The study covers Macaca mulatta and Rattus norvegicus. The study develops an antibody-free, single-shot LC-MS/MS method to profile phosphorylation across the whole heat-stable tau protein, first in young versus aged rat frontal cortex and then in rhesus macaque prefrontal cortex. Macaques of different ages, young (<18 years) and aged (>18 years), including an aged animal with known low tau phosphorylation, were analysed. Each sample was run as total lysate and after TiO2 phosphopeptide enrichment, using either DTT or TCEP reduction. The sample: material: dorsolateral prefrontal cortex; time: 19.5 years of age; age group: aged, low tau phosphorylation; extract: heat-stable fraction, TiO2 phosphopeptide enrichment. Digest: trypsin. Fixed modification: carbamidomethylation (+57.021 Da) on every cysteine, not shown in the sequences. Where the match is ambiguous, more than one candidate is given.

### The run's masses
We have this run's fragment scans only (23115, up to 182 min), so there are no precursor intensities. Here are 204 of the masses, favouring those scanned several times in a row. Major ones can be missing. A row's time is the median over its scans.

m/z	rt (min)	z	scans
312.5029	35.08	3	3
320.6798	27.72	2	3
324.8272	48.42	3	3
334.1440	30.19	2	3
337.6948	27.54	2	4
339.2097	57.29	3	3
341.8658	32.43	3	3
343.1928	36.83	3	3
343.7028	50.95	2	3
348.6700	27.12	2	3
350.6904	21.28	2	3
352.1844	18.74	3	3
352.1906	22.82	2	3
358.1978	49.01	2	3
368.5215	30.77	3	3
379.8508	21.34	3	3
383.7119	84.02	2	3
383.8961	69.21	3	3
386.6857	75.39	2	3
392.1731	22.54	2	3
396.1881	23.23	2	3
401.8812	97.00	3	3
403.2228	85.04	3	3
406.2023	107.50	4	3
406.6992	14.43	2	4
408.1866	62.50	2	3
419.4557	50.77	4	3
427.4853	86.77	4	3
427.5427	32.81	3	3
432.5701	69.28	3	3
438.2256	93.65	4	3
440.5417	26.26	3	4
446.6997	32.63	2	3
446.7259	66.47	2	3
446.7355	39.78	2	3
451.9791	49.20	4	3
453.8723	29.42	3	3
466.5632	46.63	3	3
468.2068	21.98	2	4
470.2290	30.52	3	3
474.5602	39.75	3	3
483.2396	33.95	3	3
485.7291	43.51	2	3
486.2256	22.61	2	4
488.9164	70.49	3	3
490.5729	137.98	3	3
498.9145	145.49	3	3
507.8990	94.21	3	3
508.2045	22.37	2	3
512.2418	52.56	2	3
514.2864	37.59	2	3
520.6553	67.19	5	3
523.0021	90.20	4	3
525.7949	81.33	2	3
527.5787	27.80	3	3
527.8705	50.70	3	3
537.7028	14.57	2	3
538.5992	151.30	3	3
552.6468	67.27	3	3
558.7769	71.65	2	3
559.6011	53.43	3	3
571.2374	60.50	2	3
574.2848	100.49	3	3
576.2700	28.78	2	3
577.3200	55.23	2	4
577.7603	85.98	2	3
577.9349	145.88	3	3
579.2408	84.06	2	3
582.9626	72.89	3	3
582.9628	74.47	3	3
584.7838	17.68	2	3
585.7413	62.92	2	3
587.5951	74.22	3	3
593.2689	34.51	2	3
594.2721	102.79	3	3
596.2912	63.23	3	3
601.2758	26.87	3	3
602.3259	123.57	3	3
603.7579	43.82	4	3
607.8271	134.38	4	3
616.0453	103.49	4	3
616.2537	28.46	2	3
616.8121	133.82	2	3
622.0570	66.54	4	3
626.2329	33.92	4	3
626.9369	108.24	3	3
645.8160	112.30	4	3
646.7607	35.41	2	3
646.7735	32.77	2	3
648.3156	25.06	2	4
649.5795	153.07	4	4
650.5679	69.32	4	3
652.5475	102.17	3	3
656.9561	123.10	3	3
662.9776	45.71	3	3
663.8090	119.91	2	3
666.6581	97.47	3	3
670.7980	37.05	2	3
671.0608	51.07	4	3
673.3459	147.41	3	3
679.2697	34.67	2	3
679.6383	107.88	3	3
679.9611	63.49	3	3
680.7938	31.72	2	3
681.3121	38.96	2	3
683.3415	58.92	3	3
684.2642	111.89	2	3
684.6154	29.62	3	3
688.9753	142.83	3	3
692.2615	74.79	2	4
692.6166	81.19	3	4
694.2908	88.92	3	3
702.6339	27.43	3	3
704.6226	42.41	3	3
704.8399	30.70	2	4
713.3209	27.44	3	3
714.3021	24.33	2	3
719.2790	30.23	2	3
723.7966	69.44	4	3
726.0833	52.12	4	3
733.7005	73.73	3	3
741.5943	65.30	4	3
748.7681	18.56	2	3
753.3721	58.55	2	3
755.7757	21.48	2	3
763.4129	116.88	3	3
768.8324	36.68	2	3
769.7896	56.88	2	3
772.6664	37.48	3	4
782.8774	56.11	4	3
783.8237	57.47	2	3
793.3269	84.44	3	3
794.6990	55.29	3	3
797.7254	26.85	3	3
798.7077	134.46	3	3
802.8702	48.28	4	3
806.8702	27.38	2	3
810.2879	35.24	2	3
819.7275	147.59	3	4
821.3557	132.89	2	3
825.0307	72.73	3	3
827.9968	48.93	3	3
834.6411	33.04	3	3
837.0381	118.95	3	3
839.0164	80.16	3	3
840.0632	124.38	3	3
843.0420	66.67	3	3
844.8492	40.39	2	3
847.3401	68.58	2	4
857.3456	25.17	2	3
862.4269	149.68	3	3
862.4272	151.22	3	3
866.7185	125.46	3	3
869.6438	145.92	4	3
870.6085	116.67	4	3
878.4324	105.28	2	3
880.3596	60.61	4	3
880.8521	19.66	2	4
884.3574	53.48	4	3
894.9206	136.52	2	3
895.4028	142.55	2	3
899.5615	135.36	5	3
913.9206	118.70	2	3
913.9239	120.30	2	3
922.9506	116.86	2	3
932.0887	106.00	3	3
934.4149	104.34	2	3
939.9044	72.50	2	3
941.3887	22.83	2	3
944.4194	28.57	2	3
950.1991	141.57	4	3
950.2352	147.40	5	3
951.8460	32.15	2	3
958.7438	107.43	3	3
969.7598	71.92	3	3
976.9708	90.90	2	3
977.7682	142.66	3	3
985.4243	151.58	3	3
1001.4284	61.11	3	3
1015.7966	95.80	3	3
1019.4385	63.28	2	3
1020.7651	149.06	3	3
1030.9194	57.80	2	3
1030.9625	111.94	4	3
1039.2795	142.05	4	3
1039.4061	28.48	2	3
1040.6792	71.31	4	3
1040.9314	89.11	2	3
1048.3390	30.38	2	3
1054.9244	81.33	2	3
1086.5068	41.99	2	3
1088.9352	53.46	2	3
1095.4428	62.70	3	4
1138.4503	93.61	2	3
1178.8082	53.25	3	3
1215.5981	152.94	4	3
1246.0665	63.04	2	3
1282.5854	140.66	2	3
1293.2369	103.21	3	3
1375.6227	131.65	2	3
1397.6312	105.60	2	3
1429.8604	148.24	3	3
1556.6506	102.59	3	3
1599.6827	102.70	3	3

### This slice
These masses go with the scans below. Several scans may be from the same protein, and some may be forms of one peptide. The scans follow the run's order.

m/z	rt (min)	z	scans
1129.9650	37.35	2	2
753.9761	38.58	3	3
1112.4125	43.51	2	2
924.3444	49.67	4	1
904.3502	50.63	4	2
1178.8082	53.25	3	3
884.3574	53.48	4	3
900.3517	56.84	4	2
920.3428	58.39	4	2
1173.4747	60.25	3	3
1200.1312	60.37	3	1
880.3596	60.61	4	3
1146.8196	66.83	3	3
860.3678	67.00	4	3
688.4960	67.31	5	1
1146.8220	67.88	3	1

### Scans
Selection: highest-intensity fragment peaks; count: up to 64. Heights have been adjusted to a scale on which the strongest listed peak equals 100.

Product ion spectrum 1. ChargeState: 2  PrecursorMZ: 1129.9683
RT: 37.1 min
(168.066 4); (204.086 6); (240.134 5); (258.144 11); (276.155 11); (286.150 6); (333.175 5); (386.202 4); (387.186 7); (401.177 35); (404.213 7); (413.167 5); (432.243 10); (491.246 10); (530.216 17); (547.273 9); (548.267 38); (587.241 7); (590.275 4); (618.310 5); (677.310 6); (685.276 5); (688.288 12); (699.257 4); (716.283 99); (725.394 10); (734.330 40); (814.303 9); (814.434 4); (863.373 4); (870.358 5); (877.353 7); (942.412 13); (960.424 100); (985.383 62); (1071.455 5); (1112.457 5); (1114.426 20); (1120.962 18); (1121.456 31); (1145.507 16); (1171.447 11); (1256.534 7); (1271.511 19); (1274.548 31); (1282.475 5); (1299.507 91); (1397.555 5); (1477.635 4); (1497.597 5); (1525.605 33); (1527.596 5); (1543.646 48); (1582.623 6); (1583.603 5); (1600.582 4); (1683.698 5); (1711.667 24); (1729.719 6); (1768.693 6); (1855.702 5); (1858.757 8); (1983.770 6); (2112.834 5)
Annotation:
m/z 276.155: y2
m/z 404.213: y3
m/z 491.246: y4
m/z 548.267: y5
m/z 677.310: y6
m/z 734.330: y7
m/z 863.373: y8
m/z 960.424: y9
m/z 1145.507: y11
m/z 1274.548: y12
m/z 1543.646: y15
m/z 1729.719: y17
m/z 1858.757: y18
m/z 286.150: b2
m/z 401.177: b3
m/z 530.216: b4
m/z 587.241: b5
m/z 716.283: b6
m/z 870.358: b8
m/z 985.383: b9
m/z 1114.426: b10
m/z 1171.447: b11
m/z 1299.507: b12
m/z 1525.605: b14
m/z 1582.623: b15
m/z 1711.667: b16
m/z 1768.693: b17
m/z 1855.702: b18
m/z 1983.770: b19
m/z 2112.834: b20
m/z 258.144: y2-H2O
m/z 386.202: y3-H2O
m/z 387.186: y3-NH3
m/z 942.412: y9-H2O
m/z 1071.455: y10-NH3
m/z 1256.534: y12-H2O
m/z 699.257: b6-NH3
m/z 1282.475: b12-NH3
m/z 688.288: a6
m/z 1271.511: a12
m/z 1497.597: a14
m/z 1120.962: prec-H2O++
m/z 1121.456: prec-NH3++
m/z 413.167: int EGEP
Peptide: REDEGEPGDEGQPEGEGSQEK
Confidence: 99%
Other possibilities: none

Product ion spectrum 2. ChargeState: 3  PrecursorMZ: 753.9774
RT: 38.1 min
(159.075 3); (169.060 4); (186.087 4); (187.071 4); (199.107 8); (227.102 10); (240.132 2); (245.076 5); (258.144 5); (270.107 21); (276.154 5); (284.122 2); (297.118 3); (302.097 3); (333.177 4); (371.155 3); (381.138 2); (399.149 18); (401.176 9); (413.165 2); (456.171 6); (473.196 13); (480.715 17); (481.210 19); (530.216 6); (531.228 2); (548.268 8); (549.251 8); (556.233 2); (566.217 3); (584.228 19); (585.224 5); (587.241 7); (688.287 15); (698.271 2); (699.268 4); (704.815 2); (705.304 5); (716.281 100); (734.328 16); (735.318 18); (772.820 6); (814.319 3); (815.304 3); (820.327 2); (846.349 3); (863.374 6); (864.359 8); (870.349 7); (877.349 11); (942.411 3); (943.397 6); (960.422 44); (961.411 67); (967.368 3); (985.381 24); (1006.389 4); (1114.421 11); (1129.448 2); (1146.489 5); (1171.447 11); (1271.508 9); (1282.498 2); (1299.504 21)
Annotation:
m/z 276.154: y2
m/z 548.268: y5
m/z 734.328: y7
m/z 863.374: y8
m/z 960.422: y9
m/z 480.715: y9++
m/z 401.176: b3
m/z 530.216: b4
m/z 587.241: b5
m/z 716.281: b6
m/z 870.349: b8
m/z 985.381: b9
m/z 1114.421: b10
m/z 1171.447: b11
m/z 1299.504: b12
m/z 258.144: y2-H2O
m/z 846.349: y8-NH3
m/z 942.411: y9-H2O
m/z 943.397: y9-NH3
m/z 698.271: b6-H2O
m/z 967.368: b9-H2O
m/z 688.287: a6
m/z 1271.508: a12
m/z 159.075: int EG-CO
m/z 169.060: int EG-H2O
m/z 186.087: int GQ
m/z 187.071: int EG
m/z 199.107: int EP-CO
m/z 227.102: int EP
m/z 245.076: int ED
m/z 270.107: int PGD
m/z 284.122: int GEP
m/z 302.097: int DEG
m/z 399.149: int EPGD
m/z 413.165: int EGEP
m/z 456.171: int PGDEG
m/z 584.228: int PGDEGQ
m/z 699.268: b6-H2O M+1
Peptide: REDEGEPGDEGQPEGEGSQEK isolated at M+1
Confidence: 30%
Other possibilities: REDEGEPGDEGQPEGEGSQ[Deamidated]EK - 30%; REDEGEPGDEGQ[Deamidated]PEGEGSQEK - 25%; none of these - 15%

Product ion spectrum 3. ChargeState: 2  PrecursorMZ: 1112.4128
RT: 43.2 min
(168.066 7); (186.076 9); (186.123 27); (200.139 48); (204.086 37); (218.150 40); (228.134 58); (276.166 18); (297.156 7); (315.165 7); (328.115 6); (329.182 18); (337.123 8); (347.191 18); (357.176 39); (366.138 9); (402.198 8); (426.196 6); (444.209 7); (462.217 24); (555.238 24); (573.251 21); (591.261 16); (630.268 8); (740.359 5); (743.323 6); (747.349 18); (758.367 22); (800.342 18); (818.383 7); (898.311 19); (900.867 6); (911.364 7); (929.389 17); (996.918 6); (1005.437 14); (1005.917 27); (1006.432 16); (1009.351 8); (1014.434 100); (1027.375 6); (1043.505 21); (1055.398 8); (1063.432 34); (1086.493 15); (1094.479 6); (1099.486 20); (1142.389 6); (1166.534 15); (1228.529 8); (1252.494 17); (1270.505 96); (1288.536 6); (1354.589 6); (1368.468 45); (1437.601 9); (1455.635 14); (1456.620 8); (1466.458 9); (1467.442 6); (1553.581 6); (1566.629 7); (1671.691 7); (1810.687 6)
Annotation:
m/z 218.150: y2
m/z 347.191: y3
m/z 462.217: y4
m/z 591.261: y5
m/z 1466.458: y12
m/z 1055.398: y18++
m/z 228.134: b2
m/z 357.176: b3
m/z 444.209: b4
m/z 573.251: b5
m/z 630.268: b6
m/z 758.367: b7
m/z 1099.486: b10
m/z 1228.529: b11
m/z 898.311: y8-H3PO4
m/z 1142.389: y10-H3PO4
m/z 1368.468: y12-H3PO4
m/z 426.196: b4-H2O
m/z 555.238: b5-H2O
m/z 740.359: b7-H2O
m/z 200.139: a2
m/z 329.182: a3
m/z 1063.432: prec-H3PO4++
m/z 186.123: int GK
m/z 297.156: int EGK-H2O
m/z 315.165: int EGK
m/z 402.198: int SEGK
Peptide: NLESEGKPEDEGS[Phospho]T[Phospho]EDEAK
Confidence: 99%
Other possibilities: none

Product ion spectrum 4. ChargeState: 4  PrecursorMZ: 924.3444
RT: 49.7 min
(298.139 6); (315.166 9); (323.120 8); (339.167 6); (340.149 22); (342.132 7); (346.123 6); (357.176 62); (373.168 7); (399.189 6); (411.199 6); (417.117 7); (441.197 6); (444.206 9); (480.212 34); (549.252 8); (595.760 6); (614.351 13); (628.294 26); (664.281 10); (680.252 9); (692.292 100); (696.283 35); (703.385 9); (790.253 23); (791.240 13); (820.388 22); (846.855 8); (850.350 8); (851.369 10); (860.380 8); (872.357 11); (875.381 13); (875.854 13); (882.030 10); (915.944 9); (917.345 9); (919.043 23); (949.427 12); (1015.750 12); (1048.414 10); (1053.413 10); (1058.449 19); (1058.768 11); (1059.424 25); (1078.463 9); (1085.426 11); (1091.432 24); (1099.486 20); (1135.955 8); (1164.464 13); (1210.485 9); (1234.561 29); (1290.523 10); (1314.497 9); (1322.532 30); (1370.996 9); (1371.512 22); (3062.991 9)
Compared with scan 3, this peptide measures about 1470.54 Da heavier. Recurring here: scan 3's b3, b4 and b10.
Annotation:
m/z 480.212: y4
m/z 692.292: y6
m/z 820.388: y7
m/z 949.427: y8
m/z 1078.463: y9
m/z 1322.532: y11
m/z 357.176: b3
m/z 444.206: b4
m/z 1099.486: b10
m/z 315.166: y3-H2O
m/z 628.294: y6-CH4SO
m/z 696.283: y12-H3PO4++
m/z 860.380: y15-H3PO4++
m/z 339.167: b3-H2O
m/z 340.149: b3-NH3
m/z 346.123: int ESE
Peptide: NLESEGKPEDEGS[Phospho]T[Phospho]EDEAKS[Phospho]DEEEKPDM[Oxidation]EGK
Confidence: 80%
Other possibilities: none of these - 20%

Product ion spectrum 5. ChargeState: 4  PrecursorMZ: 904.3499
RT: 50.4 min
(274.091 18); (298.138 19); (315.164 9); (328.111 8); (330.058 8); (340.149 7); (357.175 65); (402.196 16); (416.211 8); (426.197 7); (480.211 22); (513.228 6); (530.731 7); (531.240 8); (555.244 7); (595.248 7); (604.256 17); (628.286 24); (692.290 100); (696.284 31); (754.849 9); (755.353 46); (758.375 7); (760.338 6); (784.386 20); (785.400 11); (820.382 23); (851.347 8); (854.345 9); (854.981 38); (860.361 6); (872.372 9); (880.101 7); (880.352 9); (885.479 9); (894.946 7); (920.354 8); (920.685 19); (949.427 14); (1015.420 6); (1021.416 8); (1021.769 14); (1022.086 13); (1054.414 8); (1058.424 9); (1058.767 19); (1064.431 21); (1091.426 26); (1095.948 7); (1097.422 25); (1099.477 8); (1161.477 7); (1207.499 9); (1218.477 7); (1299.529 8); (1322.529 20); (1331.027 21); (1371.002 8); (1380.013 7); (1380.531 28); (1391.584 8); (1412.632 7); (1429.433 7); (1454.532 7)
Relative to scan 3, this peptide measures about 1390.56 Da heavier. Recurring here: scan 3's b3, b7 and b10.
Annotation:
m/z 480.211: y4
m/z 595.248: y5
m/z 692.290: y6
m/z 820.382: y7
m/z 949.427: y8
m/z 1207.499: y10
m/z 604.256: y10++
m/z 1322.529: y11
m/z 357.175: b3
m/z 758.375: b7
m/z 1099.477: b10
m/z 315.164: y3-H2O
m/z 416.211: y4-CH4SO
m/z 531.240: y5-CH4SO
m/z 628.286: y6-CH4SO
m/z 530.731: y9-H2O++
m/z 1391.584: y12-H3PO4
m/z 696.284: y12-H3PO4++
m/z 760.338: y13-H3PO4++
m/z 860.361: y15-H3PO4++
m/z 1380.013: y24-H3PO4++
m/z 340.149: b3-NH3
m/z 426.197: b4-H2O
m/z 555.244: b5-H2O
m/z 1054.414: b19-H2O++
m/z 402.196: int SEGK
Peptide: NLESEGKPEDEGS[Phospho]TEDEAKS[Phospho]DEEEKPDM[Oxidation]EGK
Confidence: 55%
Other possibilities: NLESEGKPEDEGST[Phospho]EDEAKS[Phospho]DEEEKPDM[Oxidation]EGK - 30%; none of these - 15%
Same sequence; the site is what is uncertain.

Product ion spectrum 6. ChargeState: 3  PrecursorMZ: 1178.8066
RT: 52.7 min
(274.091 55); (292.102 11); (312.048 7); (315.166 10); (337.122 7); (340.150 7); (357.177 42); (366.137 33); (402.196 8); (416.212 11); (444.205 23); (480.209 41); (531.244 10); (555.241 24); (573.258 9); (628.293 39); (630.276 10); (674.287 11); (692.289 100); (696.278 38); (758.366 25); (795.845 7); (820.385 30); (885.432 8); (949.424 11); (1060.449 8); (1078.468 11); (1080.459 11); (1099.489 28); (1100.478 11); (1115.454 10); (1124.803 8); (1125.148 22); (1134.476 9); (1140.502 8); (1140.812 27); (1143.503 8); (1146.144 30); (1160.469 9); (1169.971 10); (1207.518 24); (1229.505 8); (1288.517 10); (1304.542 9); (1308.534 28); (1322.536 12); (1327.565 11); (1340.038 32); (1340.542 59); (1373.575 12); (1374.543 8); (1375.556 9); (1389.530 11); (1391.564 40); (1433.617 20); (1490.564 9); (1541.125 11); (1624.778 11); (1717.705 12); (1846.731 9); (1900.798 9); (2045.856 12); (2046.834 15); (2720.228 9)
Against scan 3, the neutral mass is about 1310.59 Da heavier. Recurring here: scan 3's b3, b4, b5, b6, b7 and b10.
Annotation:
m/z 480.209: y4
m/z 692.289: y6
m/z 820.385: y7
m/z 949.424: y8
m/z 1078.468: y9
m/z 1207.518: y10
m/z 1322.536: y11
m/z 357.177: b3
m/z 444.205: b4
m/z 573.258: b5
m/z 630.276: b6
m/z 758.366: b7
m/z 1099.489: b10
m/z 1717.705: b16
m/z 1846.731: b17
m/z 2045.856: b19
m/z 315.166: y3-H2O
m/z 628.293: y6-CH4SO
m/z 674.287: y6-H2O
m/z 885.432: y8-CH4SO
m/z 1060.449: y9-H2O
m/z 1304.542: y11-H2O
m/z 1391.564: y12-H3PO4
m/z 696.278: y12-H3PO4++
m/z 795.845: y14-H3PO4++
m/z 1340.038: y24-H3PO4++
m/z 340.150: b3-NH3
m/z 555.241: b5-H2O
m/z 1115.454: b21-H3PO4++
m/z 416.212: a4
m/z 1146.144: prec-H3PO4+++
m/z 402.196: int SEGK
m/z 1340.542: y24-H3PO4++ M+1
Peptide: NLESEGKPEDEGSTEDEAKS[Phospho]DEEEKPDM[Oxidation]EGK
Confidence: 98%
Other possibilities: none

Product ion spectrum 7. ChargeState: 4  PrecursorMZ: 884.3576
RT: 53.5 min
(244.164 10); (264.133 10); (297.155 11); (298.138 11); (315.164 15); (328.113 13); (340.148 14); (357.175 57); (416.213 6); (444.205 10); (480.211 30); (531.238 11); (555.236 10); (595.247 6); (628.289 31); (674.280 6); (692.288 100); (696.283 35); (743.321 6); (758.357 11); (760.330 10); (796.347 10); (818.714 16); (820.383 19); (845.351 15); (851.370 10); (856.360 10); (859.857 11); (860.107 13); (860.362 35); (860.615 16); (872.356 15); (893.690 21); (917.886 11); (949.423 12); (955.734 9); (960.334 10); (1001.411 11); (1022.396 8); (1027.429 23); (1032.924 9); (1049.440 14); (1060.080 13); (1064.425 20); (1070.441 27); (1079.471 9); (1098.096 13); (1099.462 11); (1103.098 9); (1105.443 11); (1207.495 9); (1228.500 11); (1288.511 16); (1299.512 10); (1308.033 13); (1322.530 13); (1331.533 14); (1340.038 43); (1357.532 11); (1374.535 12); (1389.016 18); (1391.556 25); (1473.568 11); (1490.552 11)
The same neutral mass as scan 6, in a different charge state. The peaks in common include that scan's b4, b7, y4, y6, y7, y8, y10 and y11.
Annotation:
m/z 480.211: y4
m/z 692.288: y6
m/z 820.383: y7
m/z 949.423: y8
m/z 1207.495: y10
m/z 1322.530: y11
m/z 1389.016: y24++
m/z 1060.080: y28+++
m/z 1103.098: y29+++
m/z 357.175: b3
m/z 444.205: b4
m/z 758.357: b7
m/z 315.164: y3-H2O
m/z 531.238: y5-CH4SO
m/z 628.289: y6-CH4SO
m/z 674.280: y6-H2O
m/z 1391.556: y12-H3PO4
m/z 696.283: y12-H3PO4++
m/z 760.330: y13-H3PO4++
m/z 860.362: y15-H3PO4++
m/z 917.886: y16-H3PO4++
m/z 1022.396: y17-H2O++
m/z 1032.924: y18-H3PO4++
m/z 1340.038: y24-H3PO4++
m/z 340.148: b3-NH3
m/z 555.236: b5-H2O
m/z 416.213: a4
m/z 859.857: prec-H3PO4++++
m/z 860.107: prec-H3PO4++++ M+1
Peptide: NLESEGKPEDEGSTEDEAKS[Phospho]DEEEKPDM[Oxidation]EGK
Confidence: 99%
Other possibilities: none

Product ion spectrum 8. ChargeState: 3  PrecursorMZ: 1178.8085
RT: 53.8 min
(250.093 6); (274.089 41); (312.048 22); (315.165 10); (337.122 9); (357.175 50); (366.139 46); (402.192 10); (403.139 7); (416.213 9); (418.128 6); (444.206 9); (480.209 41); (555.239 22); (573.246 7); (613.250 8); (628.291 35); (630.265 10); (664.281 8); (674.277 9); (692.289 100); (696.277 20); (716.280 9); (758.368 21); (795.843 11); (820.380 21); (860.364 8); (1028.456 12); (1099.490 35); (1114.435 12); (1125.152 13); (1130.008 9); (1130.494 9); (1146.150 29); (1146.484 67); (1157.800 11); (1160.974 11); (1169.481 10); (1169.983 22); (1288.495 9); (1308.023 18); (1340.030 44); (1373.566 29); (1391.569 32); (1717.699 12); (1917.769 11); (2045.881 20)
Same neutral mass as scan 7, at another charge and at about the same time. The peaks in common include scan 7's b3, b4, b7, y4, y6 and y7.
Annotation:
m/z 480.209: y4
m/z 692.289: y6
m/z 820.380: y7
m/z 357.175: b3
m/z 444.206: b4
m/z 573.246: b5
m/z 630.265: b6
m/z 758.368: b7
m/z 1099.490: b10
m/z 1717.699: b16
m/z 1917.769: b18
m/z 2045.881: b19
m/z 315.165: y3-H2O
m/z 628.291: y6-CH4SO
m/z 674.277: y6-H2O
m/z 1391.569: y12-H3PO4
m/z 696.277: y12-H3PO4++
m/z 795.843: y14-H3PO4++
m/z 860.364: y15-H3PO4++
m/z 1169.481: y21-H3PO4++
m/z 1340.030: y24-H3PO4++
m/z 555.239: b5-H2O
m/z 613.250: b6-NH3
m/z 416.213: a4
m/z 1146.150: prec-H3PO4+++
m/z 1146.484: prec-H3PO4+++ M+1
m/z 1169.983: y21-H3PO4++ M+1
Peptide: NLESEGKPEDEGSTEDEAKS[Phospho]DEEEKPDM[Oxidation]EGK
Confidence: 90%
Other possibilities: none

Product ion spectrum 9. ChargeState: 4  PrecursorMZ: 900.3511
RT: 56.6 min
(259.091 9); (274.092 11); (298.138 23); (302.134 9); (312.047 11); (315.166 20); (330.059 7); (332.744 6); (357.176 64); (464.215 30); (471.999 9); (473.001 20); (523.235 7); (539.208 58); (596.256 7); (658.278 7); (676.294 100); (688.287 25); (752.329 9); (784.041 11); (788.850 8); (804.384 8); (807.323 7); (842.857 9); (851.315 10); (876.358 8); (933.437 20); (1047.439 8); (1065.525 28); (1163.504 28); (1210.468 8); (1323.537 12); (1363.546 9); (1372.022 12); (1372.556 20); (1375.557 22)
Annotation:
m/z 464.215: y4
m/z 676.294: y6
m/z 804.384: y7
m/z 933.437: y8
m/z 596.256: y10++
m/z 357.176: b3
m/z 315.166: y3-H2O
m/z 658.278: y6-H2O
m/z 523.235: y9-NH3++
m/z 1375.557: y12-H3PO4
m/z 688.287: y12-H3PO4++
m/z 752.329: y13-H3PO4++
m/z 1372.022: y24-H3PO4++
m/z 259.091: int EE
Peptide: NLESEGKPEDEGS[Phospho]TEDEAKS[Phospho]DEEEKPDMEGK
Confidence: 55%
Other possibilities: NLESEGKPEDEGST[Phospho]EDEAKS[Phospho]DEEEKPDMEGK - 25%; NLES[Phospho]EGKPEDEGSTEDEAKS[Phospho]DEEEKPDMEGK - 5%
Same sequence; the site is what is uncertain.

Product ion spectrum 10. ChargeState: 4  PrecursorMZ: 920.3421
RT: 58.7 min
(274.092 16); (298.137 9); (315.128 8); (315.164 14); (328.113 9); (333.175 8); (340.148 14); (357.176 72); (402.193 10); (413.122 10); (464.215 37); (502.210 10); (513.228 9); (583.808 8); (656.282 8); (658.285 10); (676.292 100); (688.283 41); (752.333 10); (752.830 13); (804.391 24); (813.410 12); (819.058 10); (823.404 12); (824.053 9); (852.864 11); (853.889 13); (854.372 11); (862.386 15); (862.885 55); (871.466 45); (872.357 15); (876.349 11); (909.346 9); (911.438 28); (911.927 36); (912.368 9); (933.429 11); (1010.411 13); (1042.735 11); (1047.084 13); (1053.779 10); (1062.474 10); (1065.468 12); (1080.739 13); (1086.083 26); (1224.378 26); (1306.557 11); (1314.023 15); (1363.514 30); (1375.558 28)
Annotation:
m/z 333.175: y3
m/z 464.215: y4
m/z 676.292: y6
m/z 804.391: y7
m/z 933.429: y8
m/z 1062.474: y9
m/z 1306.557: y11
m/z 357.176: b3
m/z 315.164: y3-H2O
m/z 658.285: y6-H2O
m/z 1375.558: y12-H3PO4
m/z 688.283: y12-H3PO4++
m/z 752.333: y13-H3PO4++
m/z 340.148: b3-NH3
m/z 402.193: int SEGK
m/z 752.830: y13-H3PO4++ M+1
Peptide: NLESEGKPEDEGS[Phospho]T[Phospho]EDEAKS[Phospho]DEEEKPDMEGK
Confidence: 40%
Other possibilities: NLES[Phospho]EGKPEDEGS[Phospho]TEDEAKS[Phospho]DEEEKPDMEGK - 30%; NLES[Phospho]EGKPEDEGST[Phospho]EDEAKS[Phospho]DEEEKPDMEGK - 15%
Same sequence; the site is what is uncertain.

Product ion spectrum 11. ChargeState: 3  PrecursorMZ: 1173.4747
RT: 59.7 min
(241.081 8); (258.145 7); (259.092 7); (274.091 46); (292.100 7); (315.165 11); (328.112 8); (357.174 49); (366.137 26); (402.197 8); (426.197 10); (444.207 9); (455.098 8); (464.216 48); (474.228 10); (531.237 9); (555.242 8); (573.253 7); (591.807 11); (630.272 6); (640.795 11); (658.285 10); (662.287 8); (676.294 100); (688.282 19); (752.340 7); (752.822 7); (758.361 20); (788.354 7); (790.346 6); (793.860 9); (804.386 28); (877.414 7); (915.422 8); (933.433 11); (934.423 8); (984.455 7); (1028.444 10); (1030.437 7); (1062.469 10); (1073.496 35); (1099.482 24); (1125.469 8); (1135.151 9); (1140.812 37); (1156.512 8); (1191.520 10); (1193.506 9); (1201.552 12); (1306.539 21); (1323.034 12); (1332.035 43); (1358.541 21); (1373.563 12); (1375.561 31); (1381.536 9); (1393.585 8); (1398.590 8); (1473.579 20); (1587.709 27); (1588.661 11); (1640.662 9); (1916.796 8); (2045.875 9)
Against scan 6, the neutral mass is about 16.00 Da lighter. The peaks in common include that scan's b3, b4, b5, b6, b7, b10 and b19. Shifted by that mass: that scan's y4 to 464.216, y6 to 676.294, y7 to 804.386, y8 to 933.433, y9 to 1062.469.
Annotation:
m/z 464.216: y4
m/z 676.294: y6
m/z 804.386: y7
m/z 933.433: y8
m/z 1062.469: y9
m/z 1191.520: y10
m/z 1306.539: y11
m/z 1473.579: y26++
m/z 357.174: b3
m/z 444.207: b4
m/z 573.253: b5
m/z 630.272: b6
m/z 758.361: b7
m/z 984.455: b9
m/z 1099.482: b10
m/z 2045.875: b19
m/z 315.165: y3-H2O
m/z 658.285: y6-H2O
m/z 915.422: y8-H2O
m/z 1375.561: y12-H3PO4
m/z 688.282: y12-H3PO4++
m/z 752.340: y13-H3PO4++
m/z 1332.035: y24-H3PO4++
m/z 426.197: b4-H2O
m/z 555.242: b5-H2O
m/z 1140.812: prec-H3PO4+++
m/z 241.081: int EE-H2O
m/z 258.145: int EK
m/z 259.092: int EE
m/z 402.197: int SEGK
Peptide: NLESEGKPEDEGSTEDEAKS[Phospho]DEEEKPDMEGK
Confidence: 90%
Other possibilities: NLESEGKPEDEGS[Phospho]TEDEAKSDEEEKPDMEGK - 5%
Same sequence; the site is what is uncertain.

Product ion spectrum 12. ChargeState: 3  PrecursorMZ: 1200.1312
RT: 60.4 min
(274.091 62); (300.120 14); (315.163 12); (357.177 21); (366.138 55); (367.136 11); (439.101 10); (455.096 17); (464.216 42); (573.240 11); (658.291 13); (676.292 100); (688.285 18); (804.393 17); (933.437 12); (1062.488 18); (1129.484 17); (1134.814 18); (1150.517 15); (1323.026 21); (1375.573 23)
Annotation:
m/z 464.216: y4
m/z 676.292: y6
m/z 804.393: y7
m/z 933.437: y8
m/z 1062.488: y9
m/z 357.177: b3
m/z 315.163: y3-H2O
m/z 658.291: y6-H2O
m/z 1375.573: y12-H3PO4
m/z 688.285: y12-H3PO4++
m/z 367.136: int AKS[Phospho]
Peptide: NLESEGKPEDEGS[Phospho]TEDEAKS[Phospho]DEEEKPDMEGK
Confidence: 25%
Other possibilities: NLES[Phospho]EGKPEDEGSTEDEAKS[Phospho]DEEEKPDMEGK - 15%; NLESEGKPEDEGST[Phospho]EDEAKS[Phospho]DEEEKPDMEGK - 10%; none of these - 50%
Same sequence; the site is what is uncertain.

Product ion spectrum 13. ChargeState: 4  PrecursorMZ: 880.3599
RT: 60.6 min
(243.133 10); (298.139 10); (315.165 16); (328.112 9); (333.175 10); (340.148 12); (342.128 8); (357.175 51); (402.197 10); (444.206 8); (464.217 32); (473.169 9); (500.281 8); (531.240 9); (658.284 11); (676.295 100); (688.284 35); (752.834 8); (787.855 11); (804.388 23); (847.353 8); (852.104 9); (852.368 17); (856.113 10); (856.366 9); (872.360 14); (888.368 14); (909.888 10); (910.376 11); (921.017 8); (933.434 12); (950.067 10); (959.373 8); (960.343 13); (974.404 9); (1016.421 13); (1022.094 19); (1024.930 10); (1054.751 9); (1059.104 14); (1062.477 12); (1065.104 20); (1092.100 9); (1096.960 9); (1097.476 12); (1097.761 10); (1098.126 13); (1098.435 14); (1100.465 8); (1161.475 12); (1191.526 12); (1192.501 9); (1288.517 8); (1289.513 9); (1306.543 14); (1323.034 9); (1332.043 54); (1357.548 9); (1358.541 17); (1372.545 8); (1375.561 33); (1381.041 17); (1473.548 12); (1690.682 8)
The same neutral mass as scan 11, at another charge. Recurring here: that scan's b4, y4, y6, y7, y8, y9, y10 and y11.
Annotation:
m/z 333.175: y3
m/z 464.217: y4
m/z 676.295: y6
m/z 804.388: y7
m/z 933.434: y8
m/z 1062.477: y9
m/z 1191.526: y10
m/z 1306.543: y11
m/z 1473.548: y12
m/z 1381.041: y24++
m/z 921.017: y24+++
m/z 1054.751: y28+++
m/z 1097.761: y29+++
m/z 357.175: b3
m/z 444.206: b4
m/z 315.165: y3-H2O
m/z 658.284: y6-H2O
m/z 1288.517: y11-H2O
m/z 1289.513: y11-NH3
m/z 1375.561: y12-H3PO4
m/z 688.284: y12-H3PO4++
m/z 787.855: y14-H3PO4++
m/z 852.368: y15-H3PO4++
m/z 909.888: y16-H3PO4++
m/z 974.404: y17-H3PO4++
m/z 1024.930: y18-H3PO4++
m/z 1096.960: y20-H3PO4++
m/z 1161.475: y21-H3PO4++
m/z 1332.043: y24-H3PO4++
m/z 340.148: b3-NH3
m/z 1098.435: b20-NH3++
m/z 243.133: int LE
m/z 342.128: int PED
m/z 402.197: int SEGK
m/z 473.169: int PDME
Peptide: NLESEGKPEDEGSTEDEAKS[Phospho]DEEEKPDMEGK
Confidence: 99%
Other possibilities: none

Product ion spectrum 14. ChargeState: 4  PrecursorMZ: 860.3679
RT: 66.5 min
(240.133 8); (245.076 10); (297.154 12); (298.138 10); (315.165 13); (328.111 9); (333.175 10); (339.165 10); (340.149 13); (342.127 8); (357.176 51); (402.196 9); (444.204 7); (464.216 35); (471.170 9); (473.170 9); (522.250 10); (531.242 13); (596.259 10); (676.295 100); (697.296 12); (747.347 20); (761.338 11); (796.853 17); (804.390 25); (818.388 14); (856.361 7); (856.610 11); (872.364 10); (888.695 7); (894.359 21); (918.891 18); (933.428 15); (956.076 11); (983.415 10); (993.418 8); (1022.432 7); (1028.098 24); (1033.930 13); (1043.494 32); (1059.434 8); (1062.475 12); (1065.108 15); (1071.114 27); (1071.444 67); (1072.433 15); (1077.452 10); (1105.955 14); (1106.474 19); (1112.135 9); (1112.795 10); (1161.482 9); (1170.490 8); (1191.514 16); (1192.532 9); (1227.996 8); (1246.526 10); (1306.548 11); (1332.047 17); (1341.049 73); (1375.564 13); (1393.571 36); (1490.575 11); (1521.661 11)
Relative to scan 11, this peptide measures about 79.96 Da lighter. The peaks in common include that scan's b4, y4, y6, y7, y8, y9, y10 and y11.
Annotation:
m/z 333.175: y3
m/z 464.216: y4
m/z 676.295: y6
m/z 804.390: y7
m/z 933.428: y8
m/z 1062.475: y9
m/z 1191.514: y10
m/z 596.259: y10++
m/z 1306.548: y11
m/z 1393.571: y12
m/z 697.296: y12++
m/z 1521.661: y13
m/z 761.338: y13++
m/z 796.853: y14++
m/z 918.891: y16++
m/z 983.415: y17++
m/z 1033.930: y18++
m/z 1077.452: y19++
m/z 1105.955: y20++
m/z 1170.490: y21++
m/z 1227.996: y22++
m/z 1341.049: y24++
m/z 894.359: y24+++
m/z 956.076: y26+++
m/z 1028.098: y28+++
m/z 1071.114: y29+++
m/z 357.176: b3
m/z 444.204: b4
m/z 315.165: y3-H2O
m/z 1375.564: y12-H2O
m/z 1161.482: y21-H2O++
m/z 1332.047: y24-H2O++
m/z 339.165: b3-H2O
m/z 340.149: b3-NH3
m/z 245.076: int ED
m/z 342.127: int PED
m/z 402.196: int SEGK
m/z 471.170: int PEDE
m/z 473.170: int PDME
m/z 1071.444: y29+++ M+1
Peptide: NLESEGKPEDEGSTEDEAKSDEEEKPDMEGK
Confidence: 99%
Other possibilities: none

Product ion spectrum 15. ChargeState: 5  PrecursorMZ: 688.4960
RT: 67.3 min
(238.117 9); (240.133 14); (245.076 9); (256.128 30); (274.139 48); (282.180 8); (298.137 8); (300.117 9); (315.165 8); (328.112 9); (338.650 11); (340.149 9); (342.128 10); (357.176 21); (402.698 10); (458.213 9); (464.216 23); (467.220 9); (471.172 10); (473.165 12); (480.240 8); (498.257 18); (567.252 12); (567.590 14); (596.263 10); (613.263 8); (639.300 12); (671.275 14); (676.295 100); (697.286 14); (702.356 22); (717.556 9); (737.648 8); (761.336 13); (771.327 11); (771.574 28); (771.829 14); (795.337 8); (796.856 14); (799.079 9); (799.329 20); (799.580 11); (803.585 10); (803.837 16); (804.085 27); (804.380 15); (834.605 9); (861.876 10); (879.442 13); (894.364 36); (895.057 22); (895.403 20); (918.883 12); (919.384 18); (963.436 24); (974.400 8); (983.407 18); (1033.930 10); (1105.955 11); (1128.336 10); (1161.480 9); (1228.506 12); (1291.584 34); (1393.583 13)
Same neutral mass as scan 14, at another charge. Recurring here: that scan's y12++, y13++, y14++, y16++, y17++, y18++, y20++ and y24+++.
Annotation:
m/z 464.216: y4
m/z 676.295: y6
m/z 338.650: y6++
m/z 804.380: y7
m/z 402.698: y7++
m/z 467.220: y8++
m/z 596.263: y10++
m/z 1393.583: y12
m/z 697.286: y12++
m/z 761.336: y13++
m/z 796.856: y14++
m/z 918.883: y16++
m/z 983.407: y17++
m/z 1033.930: y18++
m/z 1105.955: y20++
m/z 737.648: y20+++
m/z 894.364: y24+++
m/z 357.176: b3
m/z 315.165: y3-H2O
m/z 458.213: y8-H2O++
m/z 974.400: y17-H2O++
m/z 1161.480: y21-H2O++
m/z 340.149: b3-NH3
m/z 342.128: int PED
m/z 471.172: int PEDE
m/z 473.165: int PDME
m/z 919.384: y16++ M+1
Peptide: NLESEGKPEDEGSTEDEAKSDEEEKPDMEGK
Confidence: 90%
Other possibilities: none

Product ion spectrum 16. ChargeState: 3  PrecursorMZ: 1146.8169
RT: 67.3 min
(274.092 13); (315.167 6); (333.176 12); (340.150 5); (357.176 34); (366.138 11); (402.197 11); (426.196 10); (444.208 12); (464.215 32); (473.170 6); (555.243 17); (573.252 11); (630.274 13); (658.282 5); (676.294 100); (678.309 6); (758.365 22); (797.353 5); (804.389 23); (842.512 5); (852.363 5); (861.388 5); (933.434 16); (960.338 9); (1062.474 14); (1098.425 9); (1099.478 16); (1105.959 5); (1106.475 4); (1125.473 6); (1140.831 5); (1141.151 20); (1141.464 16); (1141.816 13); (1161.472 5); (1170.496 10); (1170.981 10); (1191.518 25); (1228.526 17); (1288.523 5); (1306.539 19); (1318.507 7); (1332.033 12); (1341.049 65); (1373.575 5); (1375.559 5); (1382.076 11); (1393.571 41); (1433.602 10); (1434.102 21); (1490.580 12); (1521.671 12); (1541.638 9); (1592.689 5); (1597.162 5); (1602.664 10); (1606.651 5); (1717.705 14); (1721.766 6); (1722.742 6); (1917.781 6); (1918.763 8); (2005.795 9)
Same neutral mass as scan 14, in a different charge state. Recurring here: that scan's y9, y10, y11, y12, y13, y20++, y21++ and y24++.
Annotation:
m/z 333.176: y3
m/z 464.215: y4
m/z 676.294: y6
m/z 804.389: y7
m/z 933.434: y8
m/z 1062.474: y9
m/z 1191.518: y10
m/z 1306.539: y11
m/z 1393.571: y12
m/z 1521.671: y13
m/z 1592.689: y14
m/z 1721.766: y15
m/z 861.388: y15++
m/z 1105.959: y20++
m/z 1170.496: y21++
m/z 1341.049: y24++
m/z 1433.602: y26++
m/z 1541.638: y28++
m/z 357.176: b3
m/z 444.208: b4
m/z 573.252: b5
m/z 630.274: b6
m/z 758.365: b7
m/z 1099.478: b10
m/z 1228.526: b11
m/z 1602.664: b15
m/z 1717.705: b16
m/z 1917.781: b18
m/z 1382.076: b25++
m/z 315.167: y3-H2O
m/z 658.282: y6-H2O
m/z 1288.523: y11-H2O
m/z 1375.559: y12-H2O
m/z 852.363: y15-H2O++
m/z 1161.472: y21-H2O++
m/z 1332.033: y24-H2O++
m/z 1597.162: y29-H2O++
m/z 340.150: b3-NH3
m/z 426.196: b4-H2O
m/z 555.243: b5-H2O
m/z 1373.575: b25-NH3++
m/z 1140.831: prec-H2O+++
m/z 1141.151: prec-NH3+++
m/z 402.197: int SEGK
m/z 473.170: int PDME
m/z 1434.102: y26++ M+1
Peptide: NLESEGKPEDEGSTEDEAKSDEEEKPDMEGK
Confidence: 99%
Other possibilities: none

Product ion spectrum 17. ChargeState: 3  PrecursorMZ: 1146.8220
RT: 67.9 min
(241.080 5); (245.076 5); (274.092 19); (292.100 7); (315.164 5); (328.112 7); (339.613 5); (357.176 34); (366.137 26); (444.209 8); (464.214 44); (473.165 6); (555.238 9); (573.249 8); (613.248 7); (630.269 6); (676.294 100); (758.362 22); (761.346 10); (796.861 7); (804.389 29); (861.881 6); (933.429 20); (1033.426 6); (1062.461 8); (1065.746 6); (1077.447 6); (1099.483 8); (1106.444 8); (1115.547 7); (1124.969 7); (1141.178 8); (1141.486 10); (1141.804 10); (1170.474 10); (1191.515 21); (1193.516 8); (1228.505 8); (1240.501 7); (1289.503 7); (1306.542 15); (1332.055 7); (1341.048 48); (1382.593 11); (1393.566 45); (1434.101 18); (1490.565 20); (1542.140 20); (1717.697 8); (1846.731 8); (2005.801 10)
Same neutral mass as scan 15, at another charge. Shared peaks include that scan's b3, y4, y6, y7, y12, y13++ and y14++.
Annotation:
m/z 464.214: y4
m/z 676.294: y6
m/z 804.389: y7
m/z 933.429: y8
m/z 1062.461: y9
m/z 1191.515: y10
m/z 1306.542: y11
m/z 1393.566: y12
m/z 761.346: y13++
m/z 796.861: y14++
m/z 1077.447: y19++
m/z 1170.474: y21++
m/z 1341.048: y24++
m/z 357.176: b3
m/z 444.209: b4
m/z 573.249: b5
m/z 630.269: b6
m/z 758.362: b7
m/z 1099.483: b10
m/z 1717.697: b16
m/z 1846.731: b17
m/z 315.164: y3-H2O
m/z 1289.503: y11-NH3
m/z 1332.055: y24-H2O++
m/z 555.238: b5-H2O
m/z 613.248: b6-NH3
m/z 245.076: int ED
m/z 473.165: int PDME
Peptide: NLESEGKPEDEGSTEDEAKSDEEEKPDMEGK
Confidence: 99%
Other possibilities: none

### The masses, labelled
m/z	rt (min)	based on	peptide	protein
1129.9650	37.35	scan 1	REDEGEPGDEGQPEGEGSQEK	TCEAL5
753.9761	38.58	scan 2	REDEGEPGDEGQPEGEGSQEK isolated at M+1 (modification uncertain)	TCEAL5
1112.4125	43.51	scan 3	NLESEGKPEDEGS[Phospho]T[Phospho]EDEAK	TCEAL5
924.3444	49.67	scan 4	NLESEGKPEDEGS[Phospho]T[Phospho]EDEAKS[Phospho]DEEEKPDM[Oxidation]EGK (uncertain)	TCEAL5, if the peptide is right
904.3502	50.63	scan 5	NLESEGKPEDEGS[Phospho]TEDEAKS[Phospho]DEEEKPDM[Oxidation]EGK (site uncertain)	TCEAL5
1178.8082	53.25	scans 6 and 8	NLESEGKPEDEGSTEDEAKS[Phospho]DEEEKPDM[Oxidation]EGK	TCEAL5
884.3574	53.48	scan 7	NLESEGKPEDEGSTEDEAKS[Phospho]DEEEKPDM[Oxidation]EGK	TCEAL5
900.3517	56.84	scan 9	NLESEGKPEDEGS[Phospho]TEDEAKS[Phospho]DEEEKPDMEGK (site uncertain)	TCEAL5
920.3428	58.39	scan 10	NLESEGKPEDEGS[Phospho]T[Phospho]EDEAKS[Phospho]DEEEKPDMEGK (site uncertain)	TCEAL5
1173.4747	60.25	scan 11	NLESEGKPEDEGSTEDEAKS[Phospho]DEEEKPDMEGK (site uncertain)	TCEAL5
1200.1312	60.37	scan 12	NLESEGKPEDEGS[Phospho]TEDEAKS[Phospho]DEEEKPDMEGK (only a guess)	TCEAL5, if the peptide is right
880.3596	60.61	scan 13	NLESEGKPEDEGSTEDEAKS[Phospho]DEEEKPDMEGK	TCEAL5
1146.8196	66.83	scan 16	NLESEGKPEDEGSTEDEAKSDEEEKPDMEGK	TCEAL5
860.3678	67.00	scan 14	NLESEGKPEDEGSTEDEAKSDEEEKPDMEGK	TCEAL5
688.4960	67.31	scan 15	NLESEGKPEDEGSTEDEAKSDEEEKPDMEGK	TCEAL5
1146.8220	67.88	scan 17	NLESEGKPEDEGSTEDEAKSDEEEKPDMEGK	TCEAL5

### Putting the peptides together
- Scans 1, 2, 3, 5, 6, 7, 8, 9, 10, 11, 13, 14, 15, 16 and 17: 3 peptides of Transcription elongation factor A like 5 (TCEAL5, F6XD25). These scans cover residues 17-47 and 54-74 of its 206 residues. Scans 4 and 12 may belong here too.